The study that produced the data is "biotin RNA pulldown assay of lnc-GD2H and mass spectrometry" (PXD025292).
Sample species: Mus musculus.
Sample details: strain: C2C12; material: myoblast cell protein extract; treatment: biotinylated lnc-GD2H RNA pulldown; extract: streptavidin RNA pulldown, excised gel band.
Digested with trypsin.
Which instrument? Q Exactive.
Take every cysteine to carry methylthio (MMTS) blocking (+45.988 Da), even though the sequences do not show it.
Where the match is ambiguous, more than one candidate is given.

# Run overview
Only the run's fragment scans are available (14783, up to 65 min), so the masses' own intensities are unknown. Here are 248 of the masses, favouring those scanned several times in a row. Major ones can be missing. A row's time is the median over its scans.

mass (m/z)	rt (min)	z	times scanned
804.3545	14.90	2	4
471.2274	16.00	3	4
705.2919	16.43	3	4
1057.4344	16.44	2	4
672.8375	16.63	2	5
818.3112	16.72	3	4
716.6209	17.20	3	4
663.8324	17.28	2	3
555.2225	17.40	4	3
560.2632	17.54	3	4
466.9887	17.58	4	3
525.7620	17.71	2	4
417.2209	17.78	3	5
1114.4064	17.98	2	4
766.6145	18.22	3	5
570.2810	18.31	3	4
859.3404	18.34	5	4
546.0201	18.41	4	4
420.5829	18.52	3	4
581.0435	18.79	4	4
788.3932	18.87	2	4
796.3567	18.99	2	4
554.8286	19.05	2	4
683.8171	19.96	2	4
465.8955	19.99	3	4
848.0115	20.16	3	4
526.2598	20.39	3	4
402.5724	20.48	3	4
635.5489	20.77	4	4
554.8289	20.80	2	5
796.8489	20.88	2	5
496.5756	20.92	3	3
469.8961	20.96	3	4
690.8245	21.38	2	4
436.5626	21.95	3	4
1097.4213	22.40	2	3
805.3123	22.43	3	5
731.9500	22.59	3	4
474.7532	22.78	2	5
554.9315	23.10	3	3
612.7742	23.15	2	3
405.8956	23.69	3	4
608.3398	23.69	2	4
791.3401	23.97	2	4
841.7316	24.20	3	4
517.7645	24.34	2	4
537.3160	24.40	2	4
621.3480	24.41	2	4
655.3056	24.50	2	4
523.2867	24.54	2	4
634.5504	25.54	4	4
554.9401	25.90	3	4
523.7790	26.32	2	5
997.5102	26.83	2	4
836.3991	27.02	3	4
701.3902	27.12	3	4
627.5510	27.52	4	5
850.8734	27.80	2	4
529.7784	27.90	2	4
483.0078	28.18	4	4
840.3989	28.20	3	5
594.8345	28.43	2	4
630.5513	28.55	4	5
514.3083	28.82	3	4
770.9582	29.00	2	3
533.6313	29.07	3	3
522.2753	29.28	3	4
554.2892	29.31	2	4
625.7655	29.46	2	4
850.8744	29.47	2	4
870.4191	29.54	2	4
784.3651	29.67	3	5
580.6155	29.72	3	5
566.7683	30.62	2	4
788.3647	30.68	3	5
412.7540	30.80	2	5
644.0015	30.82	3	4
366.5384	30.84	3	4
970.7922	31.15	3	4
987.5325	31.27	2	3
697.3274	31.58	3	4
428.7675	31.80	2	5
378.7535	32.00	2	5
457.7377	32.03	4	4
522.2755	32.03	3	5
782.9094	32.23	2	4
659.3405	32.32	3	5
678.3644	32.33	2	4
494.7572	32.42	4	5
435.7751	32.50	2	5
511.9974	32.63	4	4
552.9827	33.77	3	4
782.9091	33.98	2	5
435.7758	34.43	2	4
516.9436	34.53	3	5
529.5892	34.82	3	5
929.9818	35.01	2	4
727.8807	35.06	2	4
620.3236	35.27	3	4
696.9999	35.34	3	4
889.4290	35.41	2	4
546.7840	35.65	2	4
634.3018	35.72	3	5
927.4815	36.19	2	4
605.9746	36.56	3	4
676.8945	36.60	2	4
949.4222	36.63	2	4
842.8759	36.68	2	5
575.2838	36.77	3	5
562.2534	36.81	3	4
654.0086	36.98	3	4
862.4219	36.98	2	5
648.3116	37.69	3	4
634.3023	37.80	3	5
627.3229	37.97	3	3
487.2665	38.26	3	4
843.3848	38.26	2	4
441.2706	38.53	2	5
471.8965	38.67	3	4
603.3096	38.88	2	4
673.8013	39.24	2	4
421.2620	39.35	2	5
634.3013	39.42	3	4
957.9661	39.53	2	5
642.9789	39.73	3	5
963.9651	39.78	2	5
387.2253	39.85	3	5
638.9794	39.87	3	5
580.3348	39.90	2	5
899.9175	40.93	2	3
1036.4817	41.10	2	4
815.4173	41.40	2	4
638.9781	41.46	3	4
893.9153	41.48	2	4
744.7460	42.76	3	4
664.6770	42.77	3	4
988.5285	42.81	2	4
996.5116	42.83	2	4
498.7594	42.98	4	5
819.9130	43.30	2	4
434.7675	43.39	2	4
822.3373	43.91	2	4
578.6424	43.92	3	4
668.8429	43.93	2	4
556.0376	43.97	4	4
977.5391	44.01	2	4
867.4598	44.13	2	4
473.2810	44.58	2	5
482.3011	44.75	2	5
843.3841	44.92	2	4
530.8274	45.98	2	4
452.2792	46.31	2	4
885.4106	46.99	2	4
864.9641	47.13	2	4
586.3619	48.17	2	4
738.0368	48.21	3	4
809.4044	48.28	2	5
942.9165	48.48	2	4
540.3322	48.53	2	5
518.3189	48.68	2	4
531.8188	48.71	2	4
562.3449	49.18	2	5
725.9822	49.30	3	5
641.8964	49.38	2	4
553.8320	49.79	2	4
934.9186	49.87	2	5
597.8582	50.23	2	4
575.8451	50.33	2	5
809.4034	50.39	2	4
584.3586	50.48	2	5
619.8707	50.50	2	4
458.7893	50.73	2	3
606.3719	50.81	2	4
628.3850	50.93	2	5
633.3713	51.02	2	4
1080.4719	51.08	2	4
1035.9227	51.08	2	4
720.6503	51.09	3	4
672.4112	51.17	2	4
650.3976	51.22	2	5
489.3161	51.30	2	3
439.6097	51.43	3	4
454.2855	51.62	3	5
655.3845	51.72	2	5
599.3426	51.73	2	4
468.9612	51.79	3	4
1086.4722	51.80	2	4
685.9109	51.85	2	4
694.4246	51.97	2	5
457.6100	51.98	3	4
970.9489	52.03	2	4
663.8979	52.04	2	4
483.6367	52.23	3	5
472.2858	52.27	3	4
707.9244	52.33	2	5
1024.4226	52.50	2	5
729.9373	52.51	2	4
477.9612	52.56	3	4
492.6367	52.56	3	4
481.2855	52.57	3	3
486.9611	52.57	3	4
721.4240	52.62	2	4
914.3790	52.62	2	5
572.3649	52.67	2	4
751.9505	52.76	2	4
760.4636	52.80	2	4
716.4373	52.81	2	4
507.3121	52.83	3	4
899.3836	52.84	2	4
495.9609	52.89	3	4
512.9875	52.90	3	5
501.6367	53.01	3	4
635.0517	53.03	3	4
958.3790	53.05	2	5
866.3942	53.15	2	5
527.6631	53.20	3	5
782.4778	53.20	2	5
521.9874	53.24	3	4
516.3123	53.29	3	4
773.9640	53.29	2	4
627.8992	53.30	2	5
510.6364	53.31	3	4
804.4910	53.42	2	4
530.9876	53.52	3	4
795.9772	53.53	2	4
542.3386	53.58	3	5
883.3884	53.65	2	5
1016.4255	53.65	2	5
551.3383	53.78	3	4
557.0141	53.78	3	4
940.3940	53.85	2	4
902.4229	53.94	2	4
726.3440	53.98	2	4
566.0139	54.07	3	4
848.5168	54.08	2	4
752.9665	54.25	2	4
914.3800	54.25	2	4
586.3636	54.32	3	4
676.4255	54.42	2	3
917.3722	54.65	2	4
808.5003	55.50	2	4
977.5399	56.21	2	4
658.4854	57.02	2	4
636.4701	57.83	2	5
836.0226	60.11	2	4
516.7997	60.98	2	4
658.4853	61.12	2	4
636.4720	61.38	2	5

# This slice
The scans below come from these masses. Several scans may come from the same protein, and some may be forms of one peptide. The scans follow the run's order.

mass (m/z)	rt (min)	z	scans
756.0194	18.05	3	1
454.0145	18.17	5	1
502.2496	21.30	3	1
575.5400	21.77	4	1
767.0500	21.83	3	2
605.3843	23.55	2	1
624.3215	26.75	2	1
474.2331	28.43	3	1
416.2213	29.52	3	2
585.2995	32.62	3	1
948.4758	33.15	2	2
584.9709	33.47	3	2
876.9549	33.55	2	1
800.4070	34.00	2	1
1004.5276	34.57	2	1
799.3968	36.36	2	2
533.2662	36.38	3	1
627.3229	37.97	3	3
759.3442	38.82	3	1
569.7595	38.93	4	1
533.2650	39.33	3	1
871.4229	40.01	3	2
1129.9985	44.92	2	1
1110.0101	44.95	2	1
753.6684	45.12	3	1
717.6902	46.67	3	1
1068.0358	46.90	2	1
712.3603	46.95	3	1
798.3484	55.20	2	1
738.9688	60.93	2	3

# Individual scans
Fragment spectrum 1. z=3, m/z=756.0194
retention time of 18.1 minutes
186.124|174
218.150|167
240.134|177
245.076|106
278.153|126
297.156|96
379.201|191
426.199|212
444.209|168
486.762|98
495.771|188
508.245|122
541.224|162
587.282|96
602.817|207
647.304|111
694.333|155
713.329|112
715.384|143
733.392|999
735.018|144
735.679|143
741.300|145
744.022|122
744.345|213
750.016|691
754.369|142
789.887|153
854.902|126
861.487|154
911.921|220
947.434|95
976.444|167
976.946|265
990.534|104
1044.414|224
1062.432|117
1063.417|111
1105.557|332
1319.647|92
Candidate peptides:
#1 EGKEDEASTDVDEKPKETMK - 0.99
Labelled peaks: 733.392 is y(6)+; 750.016 is parent-H2O+++; 1105.557 is y(9)+; 976.946 is y(17)++ iso1; 1044.414 is b(10)-H2O+; 911.921 is y(16)++; 426.199 is b(4)-H2O+; 602.817 is y(10)++; 379.201 is y(3)+; 495.771 is y(8)++; 186.124 is internal GK; 444.209 is b(4)+; 976.444 is y(17)++; 541.224 is b(5)-H2O+; 861.487 is y(7)+; 789.887 is y(14)++; 741.300 is b(7)-H2O+; 715.384 is y(6)-H2O+; 754.369 is y(13)++; 278.153 is y(2)+; 508.245 is y(4)+; 1062.432 is b(10)+; 245.076 is internal ED; 990.534 is y(8)+; 486.762 is y(8)-H2O++; 297.156 is b(3)-H2O+; 587.282 is internal PKETM; 1319.647 is y(11)+

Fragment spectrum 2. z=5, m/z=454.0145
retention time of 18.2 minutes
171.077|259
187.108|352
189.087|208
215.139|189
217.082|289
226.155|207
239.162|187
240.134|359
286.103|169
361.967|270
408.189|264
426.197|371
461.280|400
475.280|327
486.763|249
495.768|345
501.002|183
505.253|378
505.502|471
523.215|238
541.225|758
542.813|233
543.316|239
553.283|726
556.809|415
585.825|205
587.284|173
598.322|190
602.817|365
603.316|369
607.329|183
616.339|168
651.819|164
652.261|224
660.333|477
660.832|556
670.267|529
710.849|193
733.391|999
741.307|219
The same neutral mass as scan 1, at another charge and at about the same time. Shared peaks include that scan's y(6)+, y(8)++ and y(10)++.
Candidate peptides:
#1 EGKEDEASTDVDEKPKETMK - 0.90
Labelled peaks: 733.391 is y(6)+; 541.225 is b(5)-H2O+; 553.283 is y(9)++; 660.832 is y(11)++ iso1; 670.267 is b(6)-H2O+; 660.333 is y(11)++; 426.197 is b(4)-H2O+; 603.316 is y(10)++ iso1; 602.817 is y(10)++; 495.768 is y(8)++; 217.082 is internal TD; 171.077 is internal ST-H2O; 486.763 is y(8)-H2O++; 741.307 is b(7)-H2O+; 189.087 is internal ST; 226.155 is internal KP; 710.849 is y(12)++; 587.284 is internal PKETM; 651.819 is y(11)-NH3++

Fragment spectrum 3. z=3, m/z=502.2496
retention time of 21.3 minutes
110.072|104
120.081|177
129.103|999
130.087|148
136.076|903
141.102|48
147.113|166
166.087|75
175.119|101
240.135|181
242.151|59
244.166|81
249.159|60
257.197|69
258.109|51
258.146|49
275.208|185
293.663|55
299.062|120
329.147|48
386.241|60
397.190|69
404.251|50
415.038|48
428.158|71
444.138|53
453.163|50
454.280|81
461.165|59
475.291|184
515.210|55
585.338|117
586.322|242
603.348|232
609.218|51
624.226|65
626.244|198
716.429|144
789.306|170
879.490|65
Candidate peptides:
#1 (pyro)-QAGSISM(ox)DLQLTNK - 0.90
Labelled peaks: 129.103 is y(1)-H2O+; 586.322 is y(5)-NH3+; 603.348 is y(5)+; 475.291 is y(4)+; 240.135 is internal GSI-H2O; 789.306 is b(8)+; 147.113 is y(1)+; 130.087 is y(1)-NH3+; 716.429 is y(6)+; 585.338 is y(5)-H2O+; 293.663 is y(5)-NH3++; 258.146 is internal GSI

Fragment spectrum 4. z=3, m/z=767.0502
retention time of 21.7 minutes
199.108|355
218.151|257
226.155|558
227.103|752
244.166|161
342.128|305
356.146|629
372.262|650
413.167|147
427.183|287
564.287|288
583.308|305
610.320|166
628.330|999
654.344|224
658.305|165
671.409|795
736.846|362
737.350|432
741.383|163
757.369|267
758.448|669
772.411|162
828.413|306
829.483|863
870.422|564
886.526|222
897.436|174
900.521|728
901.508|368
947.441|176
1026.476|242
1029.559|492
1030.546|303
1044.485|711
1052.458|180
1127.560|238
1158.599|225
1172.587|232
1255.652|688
Candidate peptides:
#1 SSPKEEVASEPEEAASPTTPKK - 0.99
Labelled peaks: 628.330 is y(12)++; 829.483 is y(8)+; 671.409 is y(6)+; 227.103 is internal EP; 900.521 is y(9)+; 1044.485 is b(10)+; 1255.652 is y(12)+; 758.448 is y(7)+; 372.262 is y(3)+; 356.146 is internal EPE; 226.155 is internal PK; 1029.559 is y(10)+; 199.108 is internal PT; 828.413 is b(8)+; 583.308 is internal PKEEV; 427.183 is internal PEEA; 757.369 is b(7)+; 1026.476 is b(10)-H2O+; 1158.599 is y(11)+; 654.344 is internal PKEEVA; 897.436 is b(9)-H2O+; 658.305 is b(6)+

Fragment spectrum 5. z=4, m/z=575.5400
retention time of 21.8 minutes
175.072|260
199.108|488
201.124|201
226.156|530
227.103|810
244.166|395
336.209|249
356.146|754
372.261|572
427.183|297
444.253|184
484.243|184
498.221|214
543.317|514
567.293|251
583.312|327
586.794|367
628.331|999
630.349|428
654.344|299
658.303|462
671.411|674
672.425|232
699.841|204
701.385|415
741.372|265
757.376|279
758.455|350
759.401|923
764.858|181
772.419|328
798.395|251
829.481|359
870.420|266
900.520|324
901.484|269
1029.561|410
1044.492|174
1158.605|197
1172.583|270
The same neutral mass as scan 4, in a different charge state and at about the same time. Recurring here: that scan's b(10)+, y(3)+, y(6)+, y(8)+, y(9)+, y(10)+, y(11)+ and y(12)++.
Candidate peptides:
#1 SSPKEEVASEPEEAASPTTPKK - 0.98
Labelled peaks: 628.331 is y(12)++; 356.146 is internal EPE; 671.411 is y(6)+; 372.261 is y(3)+; 658.303 is b(6)+; 1029.561 is y(10)+; 829.481 is y(8)+; 583.312 is internal PKEEV; 900.520 is y(9)+; 654.344 is internal PKEEVA; 427.183 is internal PEEA; 757.376 is b(7)+; 175.072 is b(2)+; 336.209 is y(6)++; 498.221 is internal PEEAA; 1158.605 is y(11)+; 484.243 is internal PKEE; 1044.492 is b(10)+

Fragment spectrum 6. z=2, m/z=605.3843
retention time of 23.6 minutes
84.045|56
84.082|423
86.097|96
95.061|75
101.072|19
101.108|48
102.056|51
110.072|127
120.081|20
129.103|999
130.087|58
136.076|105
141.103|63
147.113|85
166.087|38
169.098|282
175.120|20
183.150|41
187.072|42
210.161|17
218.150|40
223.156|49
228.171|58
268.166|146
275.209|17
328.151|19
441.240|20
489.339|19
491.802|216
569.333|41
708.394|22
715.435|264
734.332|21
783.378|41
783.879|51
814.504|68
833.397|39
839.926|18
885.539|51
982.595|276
Candidate peptides:
#1 KVPAVPETLKK - 0.99
Labelled peaks: 129.103 is y(1)-H2O+; 84.082 is Imm-K-NH3; 982.595 is y(9)+; 715.435 is y(6)+; 491.802 is y(9)++; 268.166 is internal VPA; 86.097 is Imm-L/I; 147.113 is y(1)+; 814.504 is y(7)+; 228.171 is b(2)+; 130.087 is y(1)-NH3+; 84.045 is Imm-E-H2O; 102.056 is Imm-E; 885.539 is y(8)+; 101.108 is a(1)+; 569.333 is internal PETLK; 489.339 is y(4)+; 328.151 is internal PET; 210.161 is b(2)-H2O+; 275.209 is y(2)+

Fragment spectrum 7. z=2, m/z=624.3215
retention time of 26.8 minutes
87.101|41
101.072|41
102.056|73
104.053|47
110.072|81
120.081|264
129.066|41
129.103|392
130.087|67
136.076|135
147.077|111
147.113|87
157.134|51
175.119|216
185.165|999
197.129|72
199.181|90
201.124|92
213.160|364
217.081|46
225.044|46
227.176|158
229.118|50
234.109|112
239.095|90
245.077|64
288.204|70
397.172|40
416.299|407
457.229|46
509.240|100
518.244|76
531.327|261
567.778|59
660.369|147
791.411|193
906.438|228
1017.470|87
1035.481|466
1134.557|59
Candidate peptides:
#1 LVEDMEN(deam)KIR - 0.99
Labelled peaks: 185.165 is a(2)+; 1035.481 is y(8)+; 416.299 is y(3)+; 213.160 is b(2)+; 531.327 is y(4)+; 906.438 is y(7)+; 175.119 is y(1)+; 791.411 is y(6)+; 660.369 is y(5)+; 509.240 is y(8)-H2O++; 201.124 is internal VE-CO; 1017.470 is y(8)-H2O+; 518.244 is y(8)++; 102.056 is Imm-E; 288.204 is y(2)+; 245.077 is internal ED; 1134.557 is y(9)+; 567.778 is y(9)++; 229.118 is internal VE; 104.053 is Imm-M; 457.229 is b(4)+; 217.081 is internal ED-CO

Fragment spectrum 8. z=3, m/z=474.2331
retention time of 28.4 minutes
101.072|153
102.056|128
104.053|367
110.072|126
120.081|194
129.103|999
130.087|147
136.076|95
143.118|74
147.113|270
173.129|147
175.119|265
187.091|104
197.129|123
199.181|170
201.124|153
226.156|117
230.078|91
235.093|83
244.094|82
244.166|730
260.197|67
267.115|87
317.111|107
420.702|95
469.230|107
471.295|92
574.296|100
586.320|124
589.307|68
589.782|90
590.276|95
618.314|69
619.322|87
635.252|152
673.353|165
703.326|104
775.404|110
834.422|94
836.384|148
Candidate peptides:
#1 MMKEDISN(deam)NIPK - 0.90
#2 MMKEDISNN(deam)IPK - 0.05
The site of the modification is ambiguous.
Labelled peaks for the leading candidate: 129.103 is y(1)-H2O+; 244.166 is y(2)+; 104.053 is Imm-M; 147.113 is y(1)+; 673.353 is y(6)+; 635.252 is b(5)+; 130.087 is y(1)-NH3+; 102.056 is Imm-E; 586.320 is y(5)+; 226.156 is y(2)-H2O+; 317.111 is internal SN(deam)N; 187.091 is b(3)-H2O++; 471.295 is y(4)+; 235.093 is a(2)+

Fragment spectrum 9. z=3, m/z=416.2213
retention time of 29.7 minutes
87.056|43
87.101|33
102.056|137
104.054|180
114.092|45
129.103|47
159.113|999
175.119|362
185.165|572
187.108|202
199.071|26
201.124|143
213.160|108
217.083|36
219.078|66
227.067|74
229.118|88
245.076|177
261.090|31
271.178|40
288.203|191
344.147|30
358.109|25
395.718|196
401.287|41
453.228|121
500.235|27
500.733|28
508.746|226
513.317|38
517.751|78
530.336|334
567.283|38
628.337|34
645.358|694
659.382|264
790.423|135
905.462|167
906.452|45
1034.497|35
Relative to scan 7, the neutral mass is about 0.99 Da lighter. The peaks in common include scan 7's b(2)+, y(1)+ and y(2)+. Moved by the same mass: that scan's y(4)+ to 530.336, y(5)+ to 659.382, y(6)+ to 790.423, y(7)+ to 905.462, y(8)+ to 1034.497.
Candidate peptides:
#1 LVEDMENKIR - 0.99
Labelled peaks: 185.165 is a(2)+; 175.119 is y(1)+; 530.336 is y(4)+; 659.382 is y(5)+; 508.746 is y(8)-H2O++; 395.718 is y(6)++; 288.203 is y(2)+; 104.054 is Imm-M; 245.076 is internal ED; 905.462 is y(7)+; 201.124 is internal VE-CO; 102.056 is Imm-E; 790.423 is y(6)+; 453.228 is y(7)++; 213.160 is b(2)+; 229.118 is internal VE; 517.751 is y(8)++; 227.067 is internal ED-H2O; 87.056 is Imm-N; 271.178 is y(2)-NH3+; 513.317 is y(4)-NH3+; 567.283 is y(9)++; 217.083 is internal ED-CO; 1034.497 is y(8)+; 261.090 is internal ME; 344.147 is internal VED

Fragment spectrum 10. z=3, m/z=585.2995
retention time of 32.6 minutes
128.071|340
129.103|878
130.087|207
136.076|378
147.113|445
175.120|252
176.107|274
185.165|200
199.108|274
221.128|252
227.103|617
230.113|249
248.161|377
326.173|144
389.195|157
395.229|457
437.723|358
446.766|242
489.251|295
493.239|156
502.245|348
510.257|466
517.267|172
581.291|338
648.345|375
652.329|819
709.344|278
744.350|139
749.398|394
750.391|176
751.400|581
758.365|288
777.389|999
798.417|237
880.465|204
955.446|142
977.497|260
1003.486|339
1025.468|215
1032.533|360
Candidate peptides:
#1 RKFSEEPEVAAN(deam)FTK - 0.99
Labelled peaks: 777.389 is b(6)+; 129.103 is y(1)-H2O+; 652.329 is y(6)+; 227.103 is internal EP; 751.400 is y(7)+; 510.257 is y(4)+; 395.229 is y(3)+; 147.113 is y(1)+; 749.398 is a(6)+; 248.161 is y(2)+; 648.345 is b(5)+; 437.723 is b(7)++; 502.245 is b(8)++; 1003.486 is b(8)+; 581.291 is y(5)+; 489.251 is y(9)++; 199.108 is internal EP-CO; 977.497 is y(9)+; 130.087 is y(1)-NH3+; 389.195 is b(6)++; 326.173 is internal PEV

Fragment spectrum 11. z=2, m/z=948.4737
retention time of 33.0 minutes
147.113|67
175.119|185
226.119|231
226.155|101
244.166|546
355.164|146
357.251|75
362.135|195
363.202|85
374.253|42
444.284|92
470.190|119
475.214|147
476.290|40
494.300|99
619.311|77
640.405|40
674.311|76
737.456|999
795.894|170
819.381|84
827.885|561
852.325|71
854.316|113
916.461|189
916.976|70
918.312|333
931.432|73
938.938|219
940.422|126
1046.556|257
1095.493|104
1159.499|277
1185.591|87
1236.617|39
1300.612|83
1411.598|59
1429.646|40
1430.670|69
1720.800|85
Candidate peptides:
#1 LKPQEN(deam)GM(ox)EDPPVSLPK - 0.98
Labelled peaks: 737.456 is y(7)+; 827.885 is y(15)++; 244.166 is y(2)+; 1159.499 is b(10)+; 226.119 is internal PQ; 355.164 is internal PQE; 470.190 is internal PQEN(deam); 1095.493 is b(10)-CH4SO+; 226.155 is y(2)-H2O+; 494.300 is internal PPVSL; 444.284 is y(4)+; 1185.591 is y(11)+; 819.381 is y(15)-NH3++; 1300.612 is y(12)+; 357.251 is y(3)+; 147.113 is y(1)+; 1429.646 is y(13)+; 640.405 is y(6)+; 1236.617 is y(12)-CH4SO+

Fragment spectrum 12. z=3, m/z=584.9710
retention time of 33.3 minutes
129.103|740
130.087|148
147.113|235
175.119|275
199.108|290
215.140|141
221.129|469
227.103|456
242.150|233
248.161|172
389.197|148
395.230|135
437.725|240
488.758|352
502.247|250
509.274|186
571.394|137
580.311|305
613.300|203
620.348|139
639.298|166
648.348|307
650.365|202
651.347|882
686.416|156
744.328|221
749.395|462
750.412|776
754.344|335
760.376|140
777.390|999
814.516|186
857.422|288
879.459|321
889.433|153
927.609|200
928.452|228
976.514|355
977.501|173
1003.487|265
Compared with scan 10, the neutral mass is about 0.99 Da lighter. Recurring here: that scan's b(6)+, b(6)++, b(7)++, b(8)+, b(8)++, y(1)+, y(2)+ and y(3)+. Moved by the same mass: scan 10's y(4)+ to 509.274, y(5)+ to 580.311, y(6)+ to 651.347, y(7)+ to 750.412, y(9)+ to 976.514.
Candidate peptides:
#1 RKFSEEPEVAANFTK - 0.99
Labelled peaks: 777.390 is b(6)+; 651.347 is y(6)+; 750.412 is y(7)+; 129.103 is y(1)-H2O+; 749.395 is a(6)+; 227.103 is internal EP; 976.514 is y(9)+; 488.758 is y(9)++; 879.459 is y(8)+; 648.348 is b(5)+; 580.311 is y(5)+; 199.108 is internal EP-CO; 857.422 is b(7)-NH3+; 1003.487 is b(8)+; 502.247 is b(8)++; 437.725 is b(7)++; 147.113 is y(1)+; 242.150 is internal VAA; 509.274 is y(4)+; 248.161 is y(2)+; 130.087 is y(1)-NH3+; 389.197 is b(6)++; 620.348 is a(5)+; 395.230 is y(3)+

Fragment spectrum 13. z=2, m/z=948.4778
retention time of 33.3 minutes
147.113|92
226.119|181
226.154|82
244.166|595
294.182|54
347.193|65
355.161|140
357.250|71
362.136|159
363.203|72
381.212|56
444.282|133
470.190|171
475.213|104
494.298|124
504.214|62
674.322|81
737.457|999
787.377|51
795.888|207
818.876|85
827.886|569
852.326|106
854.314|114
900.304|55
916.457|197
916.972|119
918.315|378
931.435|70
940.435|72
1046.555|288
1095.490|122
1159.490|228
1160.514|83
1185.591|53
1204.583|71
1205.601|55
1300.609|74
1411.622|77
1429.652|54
The same precursor as scan 11 and at about the same time. Shared peaks include scan 11's y(2)+, y(3)+, y(4)+, y(7)+, y(11)+, y(12)+, y(13)+ and y(15)++.
Candidate peptides:
#1 LKPQEN(deam)GM(ox)EDPPVSLPK - 0.98
Labelled peaks: 737.457 is y(7)+; 244.166 is y(2)+; 827.886 is y(15)++; 1159.490 is b(10)+; 795.888 is y(15)-CH4SO++; 226.119 is internal PQ; 470.190 is internal PQEN(deam); 355.161 is internal PQE; 444.282 is y(4)+; 494.298 is internal PPVSL; 1095.490 is b(10)-CH4SO+; 147.113 is y(1)+; 818.876 is y(15)-H2O++; 226.154 is y(2)-H2O+; 1300.609 is y(12)+; 357.250 is y(3)+; 381.212 is internal PPVS; 294.182 is internal PPV; 1429.652 is y(13)+; 1185.591 is y(11)+

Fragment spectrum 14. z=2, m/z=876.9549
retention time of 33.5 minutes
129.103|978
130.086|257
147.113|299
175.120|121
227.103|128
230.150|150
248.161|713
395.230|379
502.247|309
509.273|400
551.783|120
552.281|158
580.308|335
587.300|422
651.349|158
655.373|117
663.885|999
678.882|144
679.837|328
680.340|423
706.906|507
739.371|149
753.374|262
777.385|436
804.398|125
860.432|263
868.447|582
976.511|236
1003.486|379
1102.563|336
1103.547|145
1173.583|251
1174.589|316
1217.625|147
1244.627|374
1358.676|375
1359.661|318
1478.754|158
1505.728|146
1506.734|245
The same neutral mass as scan 12, at another charge and at about the same time. Shared peaks include that scan's b(8)++, y(1)+, y(2)+, y(3)+, y(4)+, y(5)+, y(6)+ and y(9)+.
Candidate peptides:
#1 RKFSEEPEVAANFTK - 0.99
Labelled peaks: 129.103 is y(1)-H2O+; 248.161 is y(2)+; 868.447 is parent-NH3++; 777.385 is b(6)+; 680.340 is b(12)++ iso1; 587.300 is b(10)++; 509.273 is y(4)+; 395.230 is y(3)+; 1003.486 is b(8)+; 1358.676 is b(12)+; 1244.627 is b(11)+; 1102.563 is b(9)+; 580.308 is y(5)+; 679.837 is b(12)++; 1174.589 is b(10)+ iso1; 502.247 is b(8)++; 147.113 is y(1)+; 753.374 is b(13)++; 130.086 is y(1)-NH3+; 1173.583 is b(10)+; 1506.734 is b(13)+ iso1; 976.511 is y(9)+; 651.349 is y(6)+; 552.281 is b(9)++ iso1; 230.150 is y(2)-H2O+; 1505.728 is b(13)+; 227.103 is internal EP; 551.783 is b(9)++

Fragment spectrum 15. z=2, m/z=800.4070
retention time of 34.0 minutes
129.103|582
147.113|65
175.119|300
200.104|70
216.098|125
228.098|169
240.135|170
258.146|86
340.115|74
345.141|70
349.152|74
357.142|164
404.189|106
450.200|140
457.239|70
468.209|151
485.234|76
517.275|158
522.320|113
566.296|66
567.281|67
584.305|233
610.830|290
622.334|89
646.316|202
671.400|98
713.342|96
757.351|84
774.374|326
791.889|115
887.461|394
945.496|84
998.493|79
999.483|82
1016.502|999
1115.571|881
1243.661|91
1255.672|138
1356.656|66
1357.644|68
Candidate peptides:
#1 M(ox)LQEKQELNEPPK - 0.90
Labelled peaks: 1016.502 is b(8)+; 129.103 is y(1)-H2O+; 774.374 is b(6)+; 584.305 is y(5)+; 646.316 is b(5)+; 791.889 is parent-NH3++; 757.351 is b(6)-NH3+; 999.483 is b(8)-NH3+; 998.493 is b(8)-H2O+; 485.234 is internal QELN; 567.281 is y(5)-NH3+; 566.296 is y(5)-H2O+; 1356.656 is b(11)+; 147.113 is y(1)+

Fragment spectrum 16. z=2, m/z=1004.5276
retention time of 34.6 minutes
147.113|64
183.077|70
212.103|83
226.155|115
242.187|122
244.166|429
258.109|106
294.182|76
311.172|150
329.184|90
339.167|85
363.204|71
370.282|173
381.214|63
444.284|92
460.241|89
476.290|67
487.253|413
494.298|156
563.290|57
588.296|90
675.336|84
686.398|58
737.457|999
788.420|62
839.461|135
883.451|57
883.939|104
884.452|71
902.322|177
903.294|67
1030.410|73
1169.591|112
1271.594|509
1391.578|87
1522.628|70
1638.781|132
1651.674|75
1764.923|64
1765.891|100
Against scan 13, this peptide measures about 112.10 Da heavier. Recurring here: scan 13's y(1)+, y(2)+, y(4)+ and y(7)+. Shifted by that mass, divided by the ion's charge: scan 13's b(10)+ to 1271.594 (b(11)+ here), y(15)++ to 883.939 (y(16)++ here).
Candidate peptides:
#1 KLKPQEN(deam)GMEDPPVSLPK - 0.85
#2 other - 0.15
Labelled peaks: 737.457 is y(7)+; 1271.594 is b(11)+; 244.166 is y(2)+; 370.282 is b(3)+; 494.298 is internal PPVSL; 839.461 is b(7)+; 1638.781 is y(15)+; 242.187 is b(2)+; 226.155 is y(2)-H2O+; 1169.591 is y(11)+; 258.109 is internal QE; 883.939 is y(16)++; 444.284 is y(4)+; 294.182 is internal PPV; 147.113 is y(1)+; 381.214 is internal PPVS

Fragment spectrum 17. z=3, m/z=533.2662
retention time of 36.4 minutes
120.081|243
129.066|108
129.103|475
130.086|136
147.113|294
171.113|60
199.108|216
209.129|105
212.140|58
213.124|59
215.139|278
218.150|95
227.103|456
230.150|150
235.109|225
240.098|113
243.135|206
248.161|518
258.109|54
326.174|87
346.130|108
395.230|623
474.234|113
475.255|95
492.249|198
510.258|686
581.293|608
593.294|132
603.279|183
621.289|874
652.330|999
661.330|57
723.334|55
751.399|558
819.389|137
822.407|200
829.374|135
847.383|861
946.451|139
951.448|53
Compared with scan 10, the neutral mass is about 156.10 Da lighter. Recurring here: scan 10's y(1)+, y(2)+, y(3)+, y(4)+, y(5)+, y(6)+ and y(7)+. Shifted by that mass: scan 10's b(5)+ to 492.249 (b(4)+ here), b(6)+ to 621.289 (b(5)+ here), b(8)+ to 847.383 (b(7)+ here).
Candidate peptides:
#1 KFSEEPEVAAN(deam)FTK - 0.99
Labelled peaks: 652.330 is y(6)+; 621.289 is b(5)+; 847.383 is b(7)+; 510.258 is y(4)+; 395.230 is y(3)+; 581.293 is y(5)+; 751.399 is y(7)+; 248.161 is y(2)+; 129.103 is y(1)-H2O+; 227.103 is internal EP; 147.113 is y(1)+; 120.081 is Imm-F; 235.109 is internal FS; 199.108 is internal EP-CO; 492.249 is b(4)+; 603.279 is b(5)-H2O+; 230.150 is y(2)-H2O+; 946.451 is b(8)+; 819.389 is a(7)+; 130.086 is y(1)-NH3+; 829.374 is b(7)-H2O+; 593.294 is a(5)+; 474.234 is b(4)-H2O+; 326.174 is internal PEV; 171.113 is internal VA; 258.109 is internal AAN(deam)

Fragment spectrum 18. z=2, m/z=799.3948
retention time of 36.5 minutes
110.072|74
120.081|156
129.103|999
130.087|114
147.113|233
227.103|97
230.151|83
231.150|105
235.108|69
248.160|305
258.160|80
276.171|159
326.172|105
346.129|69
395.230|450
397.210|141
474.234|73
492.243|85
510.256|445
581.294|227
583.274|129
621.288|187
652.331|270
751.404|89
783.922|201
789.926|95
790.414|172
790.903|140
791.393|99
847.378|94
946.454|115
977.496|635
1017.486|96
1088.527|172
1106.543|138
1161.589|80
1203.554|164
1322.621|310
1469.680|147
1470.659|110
Same neutral mass as scan 17, at another charge and at about the same time. Shared peaks include that scan's b(8)+, y(1)+, y(2)+, y(3)+, y(4)+, y(5)+, y(6)+ and y(7)+.
Candidate peptides:
#1 KFSEEPEVAAN(deam)FTK - 0.99
Labelled peaks: 129.103 is y(1)-H2O+; 977.496 is y(9)+; 395.230 is y(3)+; 510.256 is y(4)+; 1322.621 is y(12)+; 248.160 is y(2)+; 652.331 is y(6)+; 147.113 is y(1)+; 581.294 is y(5)+; 621.288 is b(5)+; 1088.527 is b(10)+; 1203.554 is b(11)+; 276.171 is b(2)+; 120.081 is Imm-F; 1469.680 is y(13)+; 397.210 is internal PEVA; 1106.543 is y(10)+; 583.274 is internal PEVAAN(deam); 946.454 is b(8)+; 130.087 is y(1)-NH3+; 326.172 is internal PEV; 227.103 is internal EP; 1017.486 is b(9)+; 847.378 is b(7)+; 751.404 is y(7)+; 492.243 is b(4)+; 230.151 is y(2)-H2O+; 258.160 is b(2)-H2O+; 474.234 is b(4)-H2O+; 235.108 is internal FS

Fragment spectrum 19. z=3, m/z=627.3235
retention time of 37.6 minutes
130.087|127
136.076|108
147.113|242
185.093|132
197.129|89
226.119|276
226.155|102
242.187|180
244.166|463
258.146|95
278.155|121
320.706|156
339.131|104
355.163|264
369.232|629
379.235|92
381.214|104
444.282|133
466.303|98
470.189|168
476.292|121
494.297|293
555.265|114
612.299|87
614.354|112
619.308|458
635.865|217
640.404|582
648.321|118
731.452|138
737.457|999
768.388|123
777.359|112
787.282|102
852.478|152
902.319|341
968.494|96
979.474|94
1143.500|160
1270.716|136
Against scan 11, this peptide measures about 15.98 Da lighter. The peaks in common include that scan's y(1)+, y(2)+, y(4)+, y(6)+ and y(7)+. Moved by the same mass: scan 11's b(10)+ to 1143.500.
Candidate peptides:
#1 LKPQEN(deam)GMEDPPVSLPK - 0.90
Labelled peaks: 737.457 is y(7)+; 369.232 is y(7)++; 640.404 is y(6)+; 244.166 is y(2)+; 494.297 is internal PPVSL; 226.119 is internal PQ; 355.163 is internal PQE; 147.113 is y(1)+; 242.187 is b(2)+; 470.189 is internal PQEN(deam); 1143.500 is b(10)+; 320.706 is y(6)++; 852.478 is y(8)+; 444.282 is y(4)+; 130.087 is y(1)-NH3+; 768.388 is b(7)+; 381.214 is internal PPVS; 226.155 is y(2)-H2O+; 197.129 is internal PV

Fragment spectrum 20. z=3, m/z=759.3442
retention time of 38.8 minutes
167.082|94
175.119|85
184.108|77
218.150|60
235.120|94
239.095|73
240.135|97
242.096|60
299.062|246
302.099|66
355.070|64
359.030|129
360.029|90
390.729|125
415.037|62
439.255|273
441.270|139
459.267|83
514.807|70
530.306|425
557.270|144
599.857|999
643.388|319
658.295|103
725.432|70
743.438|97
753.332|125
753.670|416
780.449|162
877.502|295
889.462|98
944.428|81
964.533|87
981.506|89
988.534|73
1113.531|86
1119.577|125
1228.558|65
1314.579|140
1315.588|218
Candidate peptides:
#1 QMEKDETVSDCSPHIANIGR - 0.99
Labelled peaks: 530.306 is y(5)+; 753.670 is parent-NH3+++; 643.388 is y(6)+; 877.502 is y(8)+; 439.255 is y(8)++; 1315.588 is y(12)+; 780.449 is y(7)+; 557.270 is y(10)++; 753.332 is parent-H2O+++; 390.729 is y(7)++; 658.295 is y(12)++; 235.120 is internal PH; 964.533 is y(9)+; 1113.531 is y(10)+; 175.119 is y(1)+; 459.267 is y(4)+; 1228.558 is y(11)+; 242.096 is b(2)-H2O+

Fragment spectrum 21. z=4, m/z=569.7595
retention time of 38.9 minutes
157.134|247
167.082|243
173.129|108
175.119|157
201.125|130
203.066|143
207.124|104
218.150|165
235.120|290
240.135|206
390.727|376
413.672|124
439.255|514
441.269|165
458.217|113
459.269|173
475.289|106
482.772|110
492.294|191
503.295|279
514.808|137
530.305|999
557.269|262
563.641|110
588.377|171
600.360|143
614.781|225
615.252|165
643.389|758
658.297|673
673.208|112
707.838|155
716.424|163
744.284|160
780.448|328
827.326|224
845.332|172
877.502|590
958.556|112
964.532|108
The same neutral mass as scan 20, at another charge and at about the same time. The peaks in common include that scan's y(6)+, y(7)+, y(7)++, y(8)+, y(8)++, y(9)+, y(10)++ and y(12)++.
Candidate peptides:
#1 QMEKDETVSDCSPHIANIGR - 0.99
Labelled peaks: 530.305 is y(5)+; 643.389 is y(6)+; 658.297 is y(12)++; 877.502 is y(8)+; 439.255 is y(8)++; 390.727 is y(7)++; 780.448 is y(7)+; 235.120 is internal PH; 557.269 is y(10)++; 614.781 is y(11)++; 459.269 is y(4)+; 845.332 is b(7)-NH3+; 744.284 is b(6)-NH3+; 175.119 is y(1)+; 707.838 is y(13)++; 203.066 is internal SD; 201.125 is internal TV; 482.772 is y(9)++; 964.532 is y(9)+; 173.129 is internal TV-CO; 207.124 is internal PH-CO

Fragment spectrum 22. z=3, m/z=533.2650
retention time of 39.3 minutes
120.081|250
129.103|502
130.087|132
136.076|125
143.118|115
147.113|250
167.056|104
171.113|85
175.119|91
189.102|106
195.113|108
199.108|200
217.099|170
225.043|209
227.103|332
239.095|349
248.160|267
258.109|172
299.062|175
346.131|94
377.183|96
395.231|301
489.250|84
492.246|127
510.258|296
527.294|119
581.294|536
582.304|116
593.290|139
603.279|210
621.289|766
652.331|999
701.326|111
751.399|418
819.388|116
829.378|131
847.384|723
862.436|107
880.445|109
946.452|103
Same neutral mass as scan 18, in a different charge state, but 3 min later. Recurring here: that scan's b(8)+, y(1)+, y(2)+, y(3)+, y(4)+, y(5)+, y(6)+ and y(7)+.
Candidate peptides:
#1 KFSEEPEVAAN(deam)FTK - 0.99
Labelled peaks: 652.331 is y(6)+; 621.289 is b(5)+; 847.384 is b(7)+; 581.294 is y(5)+; 129.103 is y(1)-H2O+; 751.399 is y(7)+; 227.103 is internal EP; 395.231 is y(3)+; 510.258 is y(4)+; 248.160 is y(2)+; 120.081 is Imm-F; 147.113 is y(1)+; 603.279 is b(5)-H2O+; 199.108 is internal EP-CO; 258.109 is internal AAN(deam); 593.290 is a(5)+; 130.087 is y(1)-NH3+; 829.378 is b(7)-H2O+; 492.246 is b(4)+; 819.388 is a(7)+; 143.118 is internal VA-CO; 880.445 is y(8)+; 862.436 is y(8)-H2O+; 946.452 is b(8)+; 171.113 is internal VA; 489.250 is y(9)++

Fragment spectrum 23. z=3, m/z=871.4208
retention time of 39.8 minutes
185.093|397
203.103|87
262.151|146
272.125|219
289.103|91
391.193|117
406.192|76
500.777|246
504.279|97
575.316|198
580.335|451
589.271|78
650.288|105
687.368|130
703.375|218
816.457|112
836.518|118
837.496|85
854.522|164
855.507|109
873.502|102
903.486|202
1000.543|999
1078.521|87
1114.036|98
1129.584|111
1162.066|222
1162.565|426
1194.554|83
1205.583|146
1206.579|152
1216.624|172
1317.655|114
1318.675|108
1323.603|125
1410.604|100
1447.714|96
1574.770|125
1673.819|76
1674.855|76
Candidate peptides:
#1 TTSPATDAGHVQETSEPSLQALESR - 0.99
Labelled peaks: 1000.543 is y(9)+; 1162.565 is y(22)++ iso1; 185.093 is b(2)-H2O+; 500.777 is y(9)++; 1162.066 is y(22)++; 272.125 is b(3)-H2O+; 703.375 is y(6)+; 903.486 is y(8)+; 575.316 is y(5)+; 1216.624 is y(11)+; 1205.583 is y(23)++; 262.151 is y(2)+; 1574.770 is y(14)+; 391.193 is y(3)+; 1317.655 is y(12)+; 816.457 is y(7)+; 1129.584 is y(10)+; 504.279 is y(4)+; 203.103 is b(2)+; 1673.819 is y(15)+

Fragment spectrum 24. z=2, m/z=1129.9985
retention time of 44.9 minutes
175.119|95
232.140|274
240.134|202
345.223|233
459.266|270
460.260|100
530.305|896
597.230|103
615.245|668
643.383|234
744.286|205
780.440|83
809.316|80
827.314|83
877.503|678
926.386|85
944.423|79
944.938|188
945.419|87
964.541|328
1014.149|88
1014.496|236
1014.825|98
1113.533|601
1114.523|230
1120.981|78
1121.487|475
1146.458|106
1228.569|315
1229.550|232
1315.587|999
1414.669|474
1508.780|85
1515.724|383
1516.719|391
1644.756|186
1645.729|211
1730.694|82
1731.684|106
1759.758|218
Compared with scan 21, this peptide measures about 17.03 Da lighter. The peaks in common include scan 21's y(1)+, y(4)+, y(5)+, y(6)+, y(7)+, y(8)+ and y(9)+.
Candidate peptides:
#1 (pyro)-QMEKDETVSDCSPHIANIGR - 0.99
Labelled peaks: 1315.587 is y(12)+; 530.305 is y(5)+; 877.503 is y(8)+; 615.245 is b(5)+; 1113.533 is y(10)+; 1121.487 is parent-NH3++; 1414.669 is y(13)+; 1516.719 is y(14)+ iso1; 1515.724 is y(14)+; 964.541 is y(9)+; 1228.569 is y(11)+; 232.140 is y(2)+; 459.266 is y(4)+; 643.383 is y(6)+; 345.223 is y(3)+; 1759.758 is y(16)+; 744.286 is b(6)+; 1644.756 is y(15)+; 1146.458 is b(10)+; 597.230 is b(5)-H2O+; 175.119 is y(1)+; 926.386 is b(8)-H2O+; 780.440 is y(7)+; 827.314 is b(7)-H2O+; 944.423 is y(17)++; 1120.981 is parent-H2O++

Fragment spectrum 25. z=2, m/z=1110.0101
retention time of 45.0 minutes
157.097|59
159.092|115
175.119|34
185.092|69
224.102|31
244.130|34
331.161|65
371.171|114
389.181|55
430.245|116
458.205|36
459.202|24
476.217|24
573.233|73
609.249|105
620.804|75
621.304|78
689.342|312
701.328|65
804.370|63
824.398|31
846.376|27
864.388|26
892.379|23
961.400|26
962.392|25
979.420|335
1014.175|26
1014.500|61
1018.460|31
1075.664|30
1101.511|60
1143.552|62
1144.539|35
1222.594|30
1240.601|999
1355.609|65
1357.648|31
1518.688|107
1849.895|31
Candidate peptides:
#1 SPWSN(deam)KYDPPLEDGAMPSAR - 0.99
Labelled peaks: 1240.601 is y(12)+; 979.420 is b(8)+; 689.342 is y(7)+; 430.245 is y(4)+; 159.092 is Imm-W; 371.171 is b(3)+; 1518.688 is y(14)+; 621.304 is y(12)++ iso1; 620.804 is y(12)++; 573.233 is b(5)+; 185.092 is b(2)+; 331.161 is internal SN(deam)K; 701.328 is b(6)+; 804.370 is y(8)+; 1143.552 is y(11)+; 157.097 is a(2)+; 458.205 is b(4)+; 175.119 is y(1)+; 244.130 is internal N(deam)K; 1222.594 is y(12)-H2O+; 846.376 is b(7)-H2O+; 864.388 is b(7)+; 961.400 is b(8)-H2O+; 962.392 is b(8)-NH3+

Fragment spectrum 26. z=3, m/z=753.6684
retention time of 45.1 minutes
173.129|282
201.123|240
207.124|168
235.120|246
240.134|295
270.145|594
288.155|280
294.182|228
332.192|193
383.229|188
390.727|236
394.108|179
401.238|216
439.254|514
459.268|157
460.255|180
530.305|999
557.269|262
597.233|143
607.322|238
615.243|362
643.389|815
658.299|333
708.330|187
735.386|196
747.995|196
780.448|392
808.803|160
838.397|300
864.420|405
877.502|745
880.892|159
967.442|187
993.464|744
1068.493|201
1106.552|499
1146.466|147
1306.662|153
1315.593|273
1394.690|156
The same neutral mass as scan 24, in a different charge state and at about the same time. Shared peaks include scan 24's b(5)+, b(10)+, y(4)+, y(5)+, y(6)+, y(7)+, y(8)+ and y(12)+.
Candidate peptides:
#1 (pyro)-QMEKDETVSDCSPHIANIGR - 0.90
Labelled peaks: 530.305 is y(5)+; 643.389 is y(6)+; 877.502 is y(8)+; 439.254 is y(8)++; 780.448 is y(7)+; 615.243 is b(5)+; 658.299 is y(12)++; 1315.593 is y(12)+; 557.269 is y(10)++; 235.120 is internal PH; 390.727 is y(7)++; 747.995 is parent-NH3+++; 207.124 is internal PH-CO; 808.803 is b(14)++; 459.268 is y(4)+; 1146.466 is b(10)+; 597.233 is b(5)-H2O+
Apparently also in the isolation window: ISSLLEEQFQQGK [z=2] - 201.123 is b(2)+; 288.155 is b(3)+; 332.192 is y(3)+; 401.238 is b(4)+; 460.255 is y(4)+; 607.322 is y(5)+; 864.420 is y(7)+; 993.464 is y(8)+; 1106.552 is y(9)+; 1306.662 is y(11)+

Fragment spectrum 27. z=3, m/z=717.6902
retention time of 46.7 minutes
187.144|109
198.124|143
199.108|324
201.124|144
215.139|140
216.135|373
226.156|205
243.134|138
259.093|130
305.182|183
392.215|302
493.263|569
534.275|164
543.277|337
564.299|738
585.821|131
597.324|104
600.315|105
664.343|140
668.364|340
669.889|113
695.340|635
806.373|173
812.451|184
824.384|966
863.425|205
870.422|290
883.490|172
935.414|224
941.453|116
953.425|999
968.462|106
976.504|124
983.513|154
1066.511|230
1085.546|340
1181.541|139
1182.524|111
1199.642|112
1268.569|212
Candidate peptides: not identified

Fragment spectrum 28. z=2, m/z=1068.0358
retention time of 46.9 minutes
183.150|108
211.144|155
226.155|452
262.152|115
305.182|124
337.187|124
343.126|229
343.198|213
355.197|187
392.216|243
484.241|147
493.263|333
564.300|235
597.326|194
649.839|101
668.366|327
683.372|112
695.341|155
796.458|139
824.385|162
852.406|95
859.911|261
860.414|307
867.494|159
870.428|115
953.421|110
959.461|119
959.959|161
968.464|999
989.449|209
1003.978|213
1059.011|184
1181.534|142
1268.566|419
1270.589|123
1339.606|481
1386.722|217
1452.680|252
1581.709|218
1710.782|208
Candidate peptides:
#1 KAPKEELASDLEEMATSSAK - 0.99
Labelled peaks: 968.464 is y(18)++; 1339.606 is y(13)+; 226.155 is internal PK; 1268.566 is y(12)+; 493.263 is y(5)+; 668.366 is internal PKEELA; 1452.680 is y(14)+; 392.216 is y(4)+; 564.300 is y(6)+; 1003.978 is y(19)++; 1710.782 is y(16)+; 597.326 is internal PKEEL; 355.197 is internal PKE; 824.385 is y(8)+; 959.959 is y(18)-NH3++; 867.494 is b(8)+; 695.341 is y(7)+; 484.241 is internal PKEE; 1181.534 is y(11)+; 796.458 is b(7)+; 305.182 is y(3)+; 337.187 is internal PKE-H2O; 959.461 is b(18)++; 683.372 is b(6)+; 953.421 is y(9)+

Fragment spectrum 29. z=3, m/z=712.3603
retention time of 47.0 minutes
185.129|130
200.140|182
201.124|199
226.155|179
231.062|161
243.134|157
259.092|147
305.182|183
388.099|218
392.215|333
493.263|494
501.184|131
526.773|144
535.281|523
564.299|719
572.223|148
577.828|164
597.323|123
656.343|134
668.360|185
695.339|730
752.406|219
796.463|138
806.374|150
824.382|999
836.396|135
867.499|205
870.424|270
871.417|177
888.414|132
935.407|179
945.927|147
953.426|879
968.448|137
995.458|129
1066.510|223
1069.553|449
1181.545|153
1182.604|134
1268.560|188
The same neutral mass as scan 28, in a different charge state and at about the same time. The peaks in common include that scan's y(4)+, y(5)+, y(6)+, y(7)+, y(8)+, y(9)+, y(11)+ and y(12)+.
Candidate peptides:
#1 KAPKEELASDLEEMATSSAK - 0.99
Labelled peaks: 824.382 is y(8)+; 953.426 is y(9)+; 695.339 is y(7)+; 564.299 is y(6)+; 535.281 is b(10)++; 493.263 is y(5)+; 1069.553 is b(10)+; 392.215 is y(4)+; 1066.510 is y(10)+; 867.499 is b(8)+; 201.124 is y(2)-NH3+; 1268.560 is y(12)+; 668.360 is internal PKEELA; 305.182 is y(3)+; 200.140 is b(2)+; 935.407 is y(9)-H2O+; 226.155 is internal PK; 243.134 is internal EL; 1181.545 is y(11)+; 806.374 is y(8)-H2O+; 259.092 is internal EE; 526.773 is b(10)-NH3++; 796.463 is b(7)+; 656.343 is b(12)++; 185.129 is internal LA; 597.323 is internal PKEEL

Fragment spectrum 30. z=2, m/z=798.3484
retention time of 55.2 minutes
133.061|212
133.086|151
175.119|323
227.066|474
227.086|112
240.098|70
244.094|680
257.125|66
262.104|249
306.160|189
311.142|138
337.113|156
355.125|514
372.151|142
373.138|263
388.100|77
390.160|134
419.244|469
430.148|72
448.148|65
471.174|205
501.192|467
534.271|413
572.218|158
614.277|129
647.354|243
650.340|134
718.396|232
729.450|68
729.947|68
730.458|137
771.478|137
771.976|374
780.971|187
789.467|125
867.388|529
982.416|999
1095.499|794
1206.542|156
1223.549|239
Candidate peptides:
#1 (ac)-SDQQLDCALDLMR - 0.99
Labelled peaks: 982.416 is y(8)+; 1095.499 is y(9)+; 244.094 is internal DQ; 867.388 is y(7)+; 355.125 is b(3)-H2O+; 227.066 is b(2)-H2O+; 419.244 is y(3)+; 501.192 is b(4)+; 534.271 is y(4)+; 175.119 is y(1)+; 373.138 is b(3)+; 647.354 is y(5)+; 1223.549 is y(10)+; 718.396 is y(6)+; 306.160 is y(2)+; 1206.542 is y(10)-NH3+; 372.151 is internal DQQ; 614.277 is b(5)+; 257.125 is internal QQ

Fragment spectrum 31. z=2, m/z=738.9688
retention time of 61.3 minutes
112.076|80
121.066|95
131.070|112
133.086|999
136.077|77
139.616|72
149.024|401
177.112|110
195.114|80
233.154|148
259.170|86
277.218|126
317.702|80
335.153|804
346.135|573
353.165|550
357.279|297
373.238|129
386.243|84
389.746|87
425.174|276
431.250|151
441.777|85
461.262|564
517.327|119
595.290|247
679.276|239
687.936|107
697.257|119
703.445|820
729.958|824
Candidate peptides: no peptide assigned

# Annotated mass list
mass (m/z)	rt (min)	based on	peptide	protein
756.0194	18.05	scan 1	EGKEDEASTDVDEKPKETMK	Slc16a1
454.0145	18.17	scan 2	EGKEDEASTDVDEKPKETMK	Slc16a1
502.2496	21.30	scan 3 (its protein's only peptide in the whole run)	(pyro)-QAGSISM(ox)DLQLTNK	Ap1b1 (rests on one peptide)
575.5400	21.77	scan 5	SSPKEEVASEPEEAASPTTPKK	Nop56
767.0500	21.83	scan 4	SSPKEEVASEPEEAASPTTPKK	Nop56
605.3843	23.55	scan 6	KVPAVPETLKK	Rpl7
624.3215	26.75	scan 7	LVEDMEN(deam)KIR	Capzb
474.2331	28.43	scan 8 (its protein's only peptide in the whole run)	MMKEDISN(deam)NIPK (site uncertain)	Nifk (rests on one peptide)
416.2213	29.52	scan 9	LVEDMENKIR	Capzb
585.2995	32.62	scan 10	RKFSEEPEVAAN(deam)FTK	Nop56
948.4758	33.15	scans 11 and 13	LKPQEN(deam)GM(ox)EDPPVSLPK	Nop56
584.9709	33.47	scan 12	RKFSEEPEVAANFTK	Nop56
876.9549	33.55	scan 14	RKFSEEPEVAANFTK	Nop56
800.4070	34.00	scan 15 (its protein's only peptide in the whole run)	M(ox)LQEKQELNEPPK	Pdlim1 (rests on one peptide)
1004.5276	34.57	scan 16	KLKPQEN(deam)GMEDPPVSLPK	Nop56
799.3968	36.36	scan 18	KFSEEPEVAAN(deam)FTK	Nop56
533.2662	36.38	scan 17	KFSEEPEVAAN(deam)FTK	Nop56
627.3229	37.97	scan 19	LKPQEN(deam)GMEDPPVSLPK	Nop56
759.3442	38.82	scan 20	QMEKDETVSDCSPHIANIGR	Capzb
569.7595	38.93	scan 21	QMEKDETVSDCSPHIANIGR	Capzb
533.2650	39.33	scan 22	KFSEEPEVAAN(deam)FTK	Nop56
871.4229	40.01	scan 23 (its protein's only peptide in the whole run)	TTSPATDAGHVQETSEPSLQALESR	Aimp2 (rests on one peptide)
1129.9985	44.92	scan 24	(pyro)-QMEKDETVSDCSPHIANIGR	Capzb
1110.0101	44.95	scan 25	SPWSN(deam)KYDPPLEDGAMPSAR	Capzb
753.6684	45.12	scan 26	(pyro)-QMEKDETVSDCSPHIANIGR	Capzb
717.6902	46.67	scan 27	no label	-
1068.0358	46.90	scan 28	KAPKEELASDLEEMATSSAK	Nop56
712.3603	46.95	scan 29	KAPKEELASDLEEMATSSAK	Nop56
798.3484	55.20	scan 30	(ac)-SDQQLDCALDLMR	Capzb
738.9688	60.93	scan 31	no label	-

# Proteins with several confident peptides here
- Scans 4, 5, 10, 11, 12, 13, 14, 16, 17, 18, 19, 22, 28 and 29: 6 peptides of Nucleolar protein 56 (Nop56, Q9D6Z1). These scans cover residues 483-500, 505-524, 528-549 and 551-565 of its 580 residues.
- Scans 7, 9, 20, 21, 24, 25, 26 and 30: 4 peptides of F-actin-capping protein subunit beta (Capzb, P47757). These scans cover residues 2-14, 73-92 and 196-225 of its 277 residues.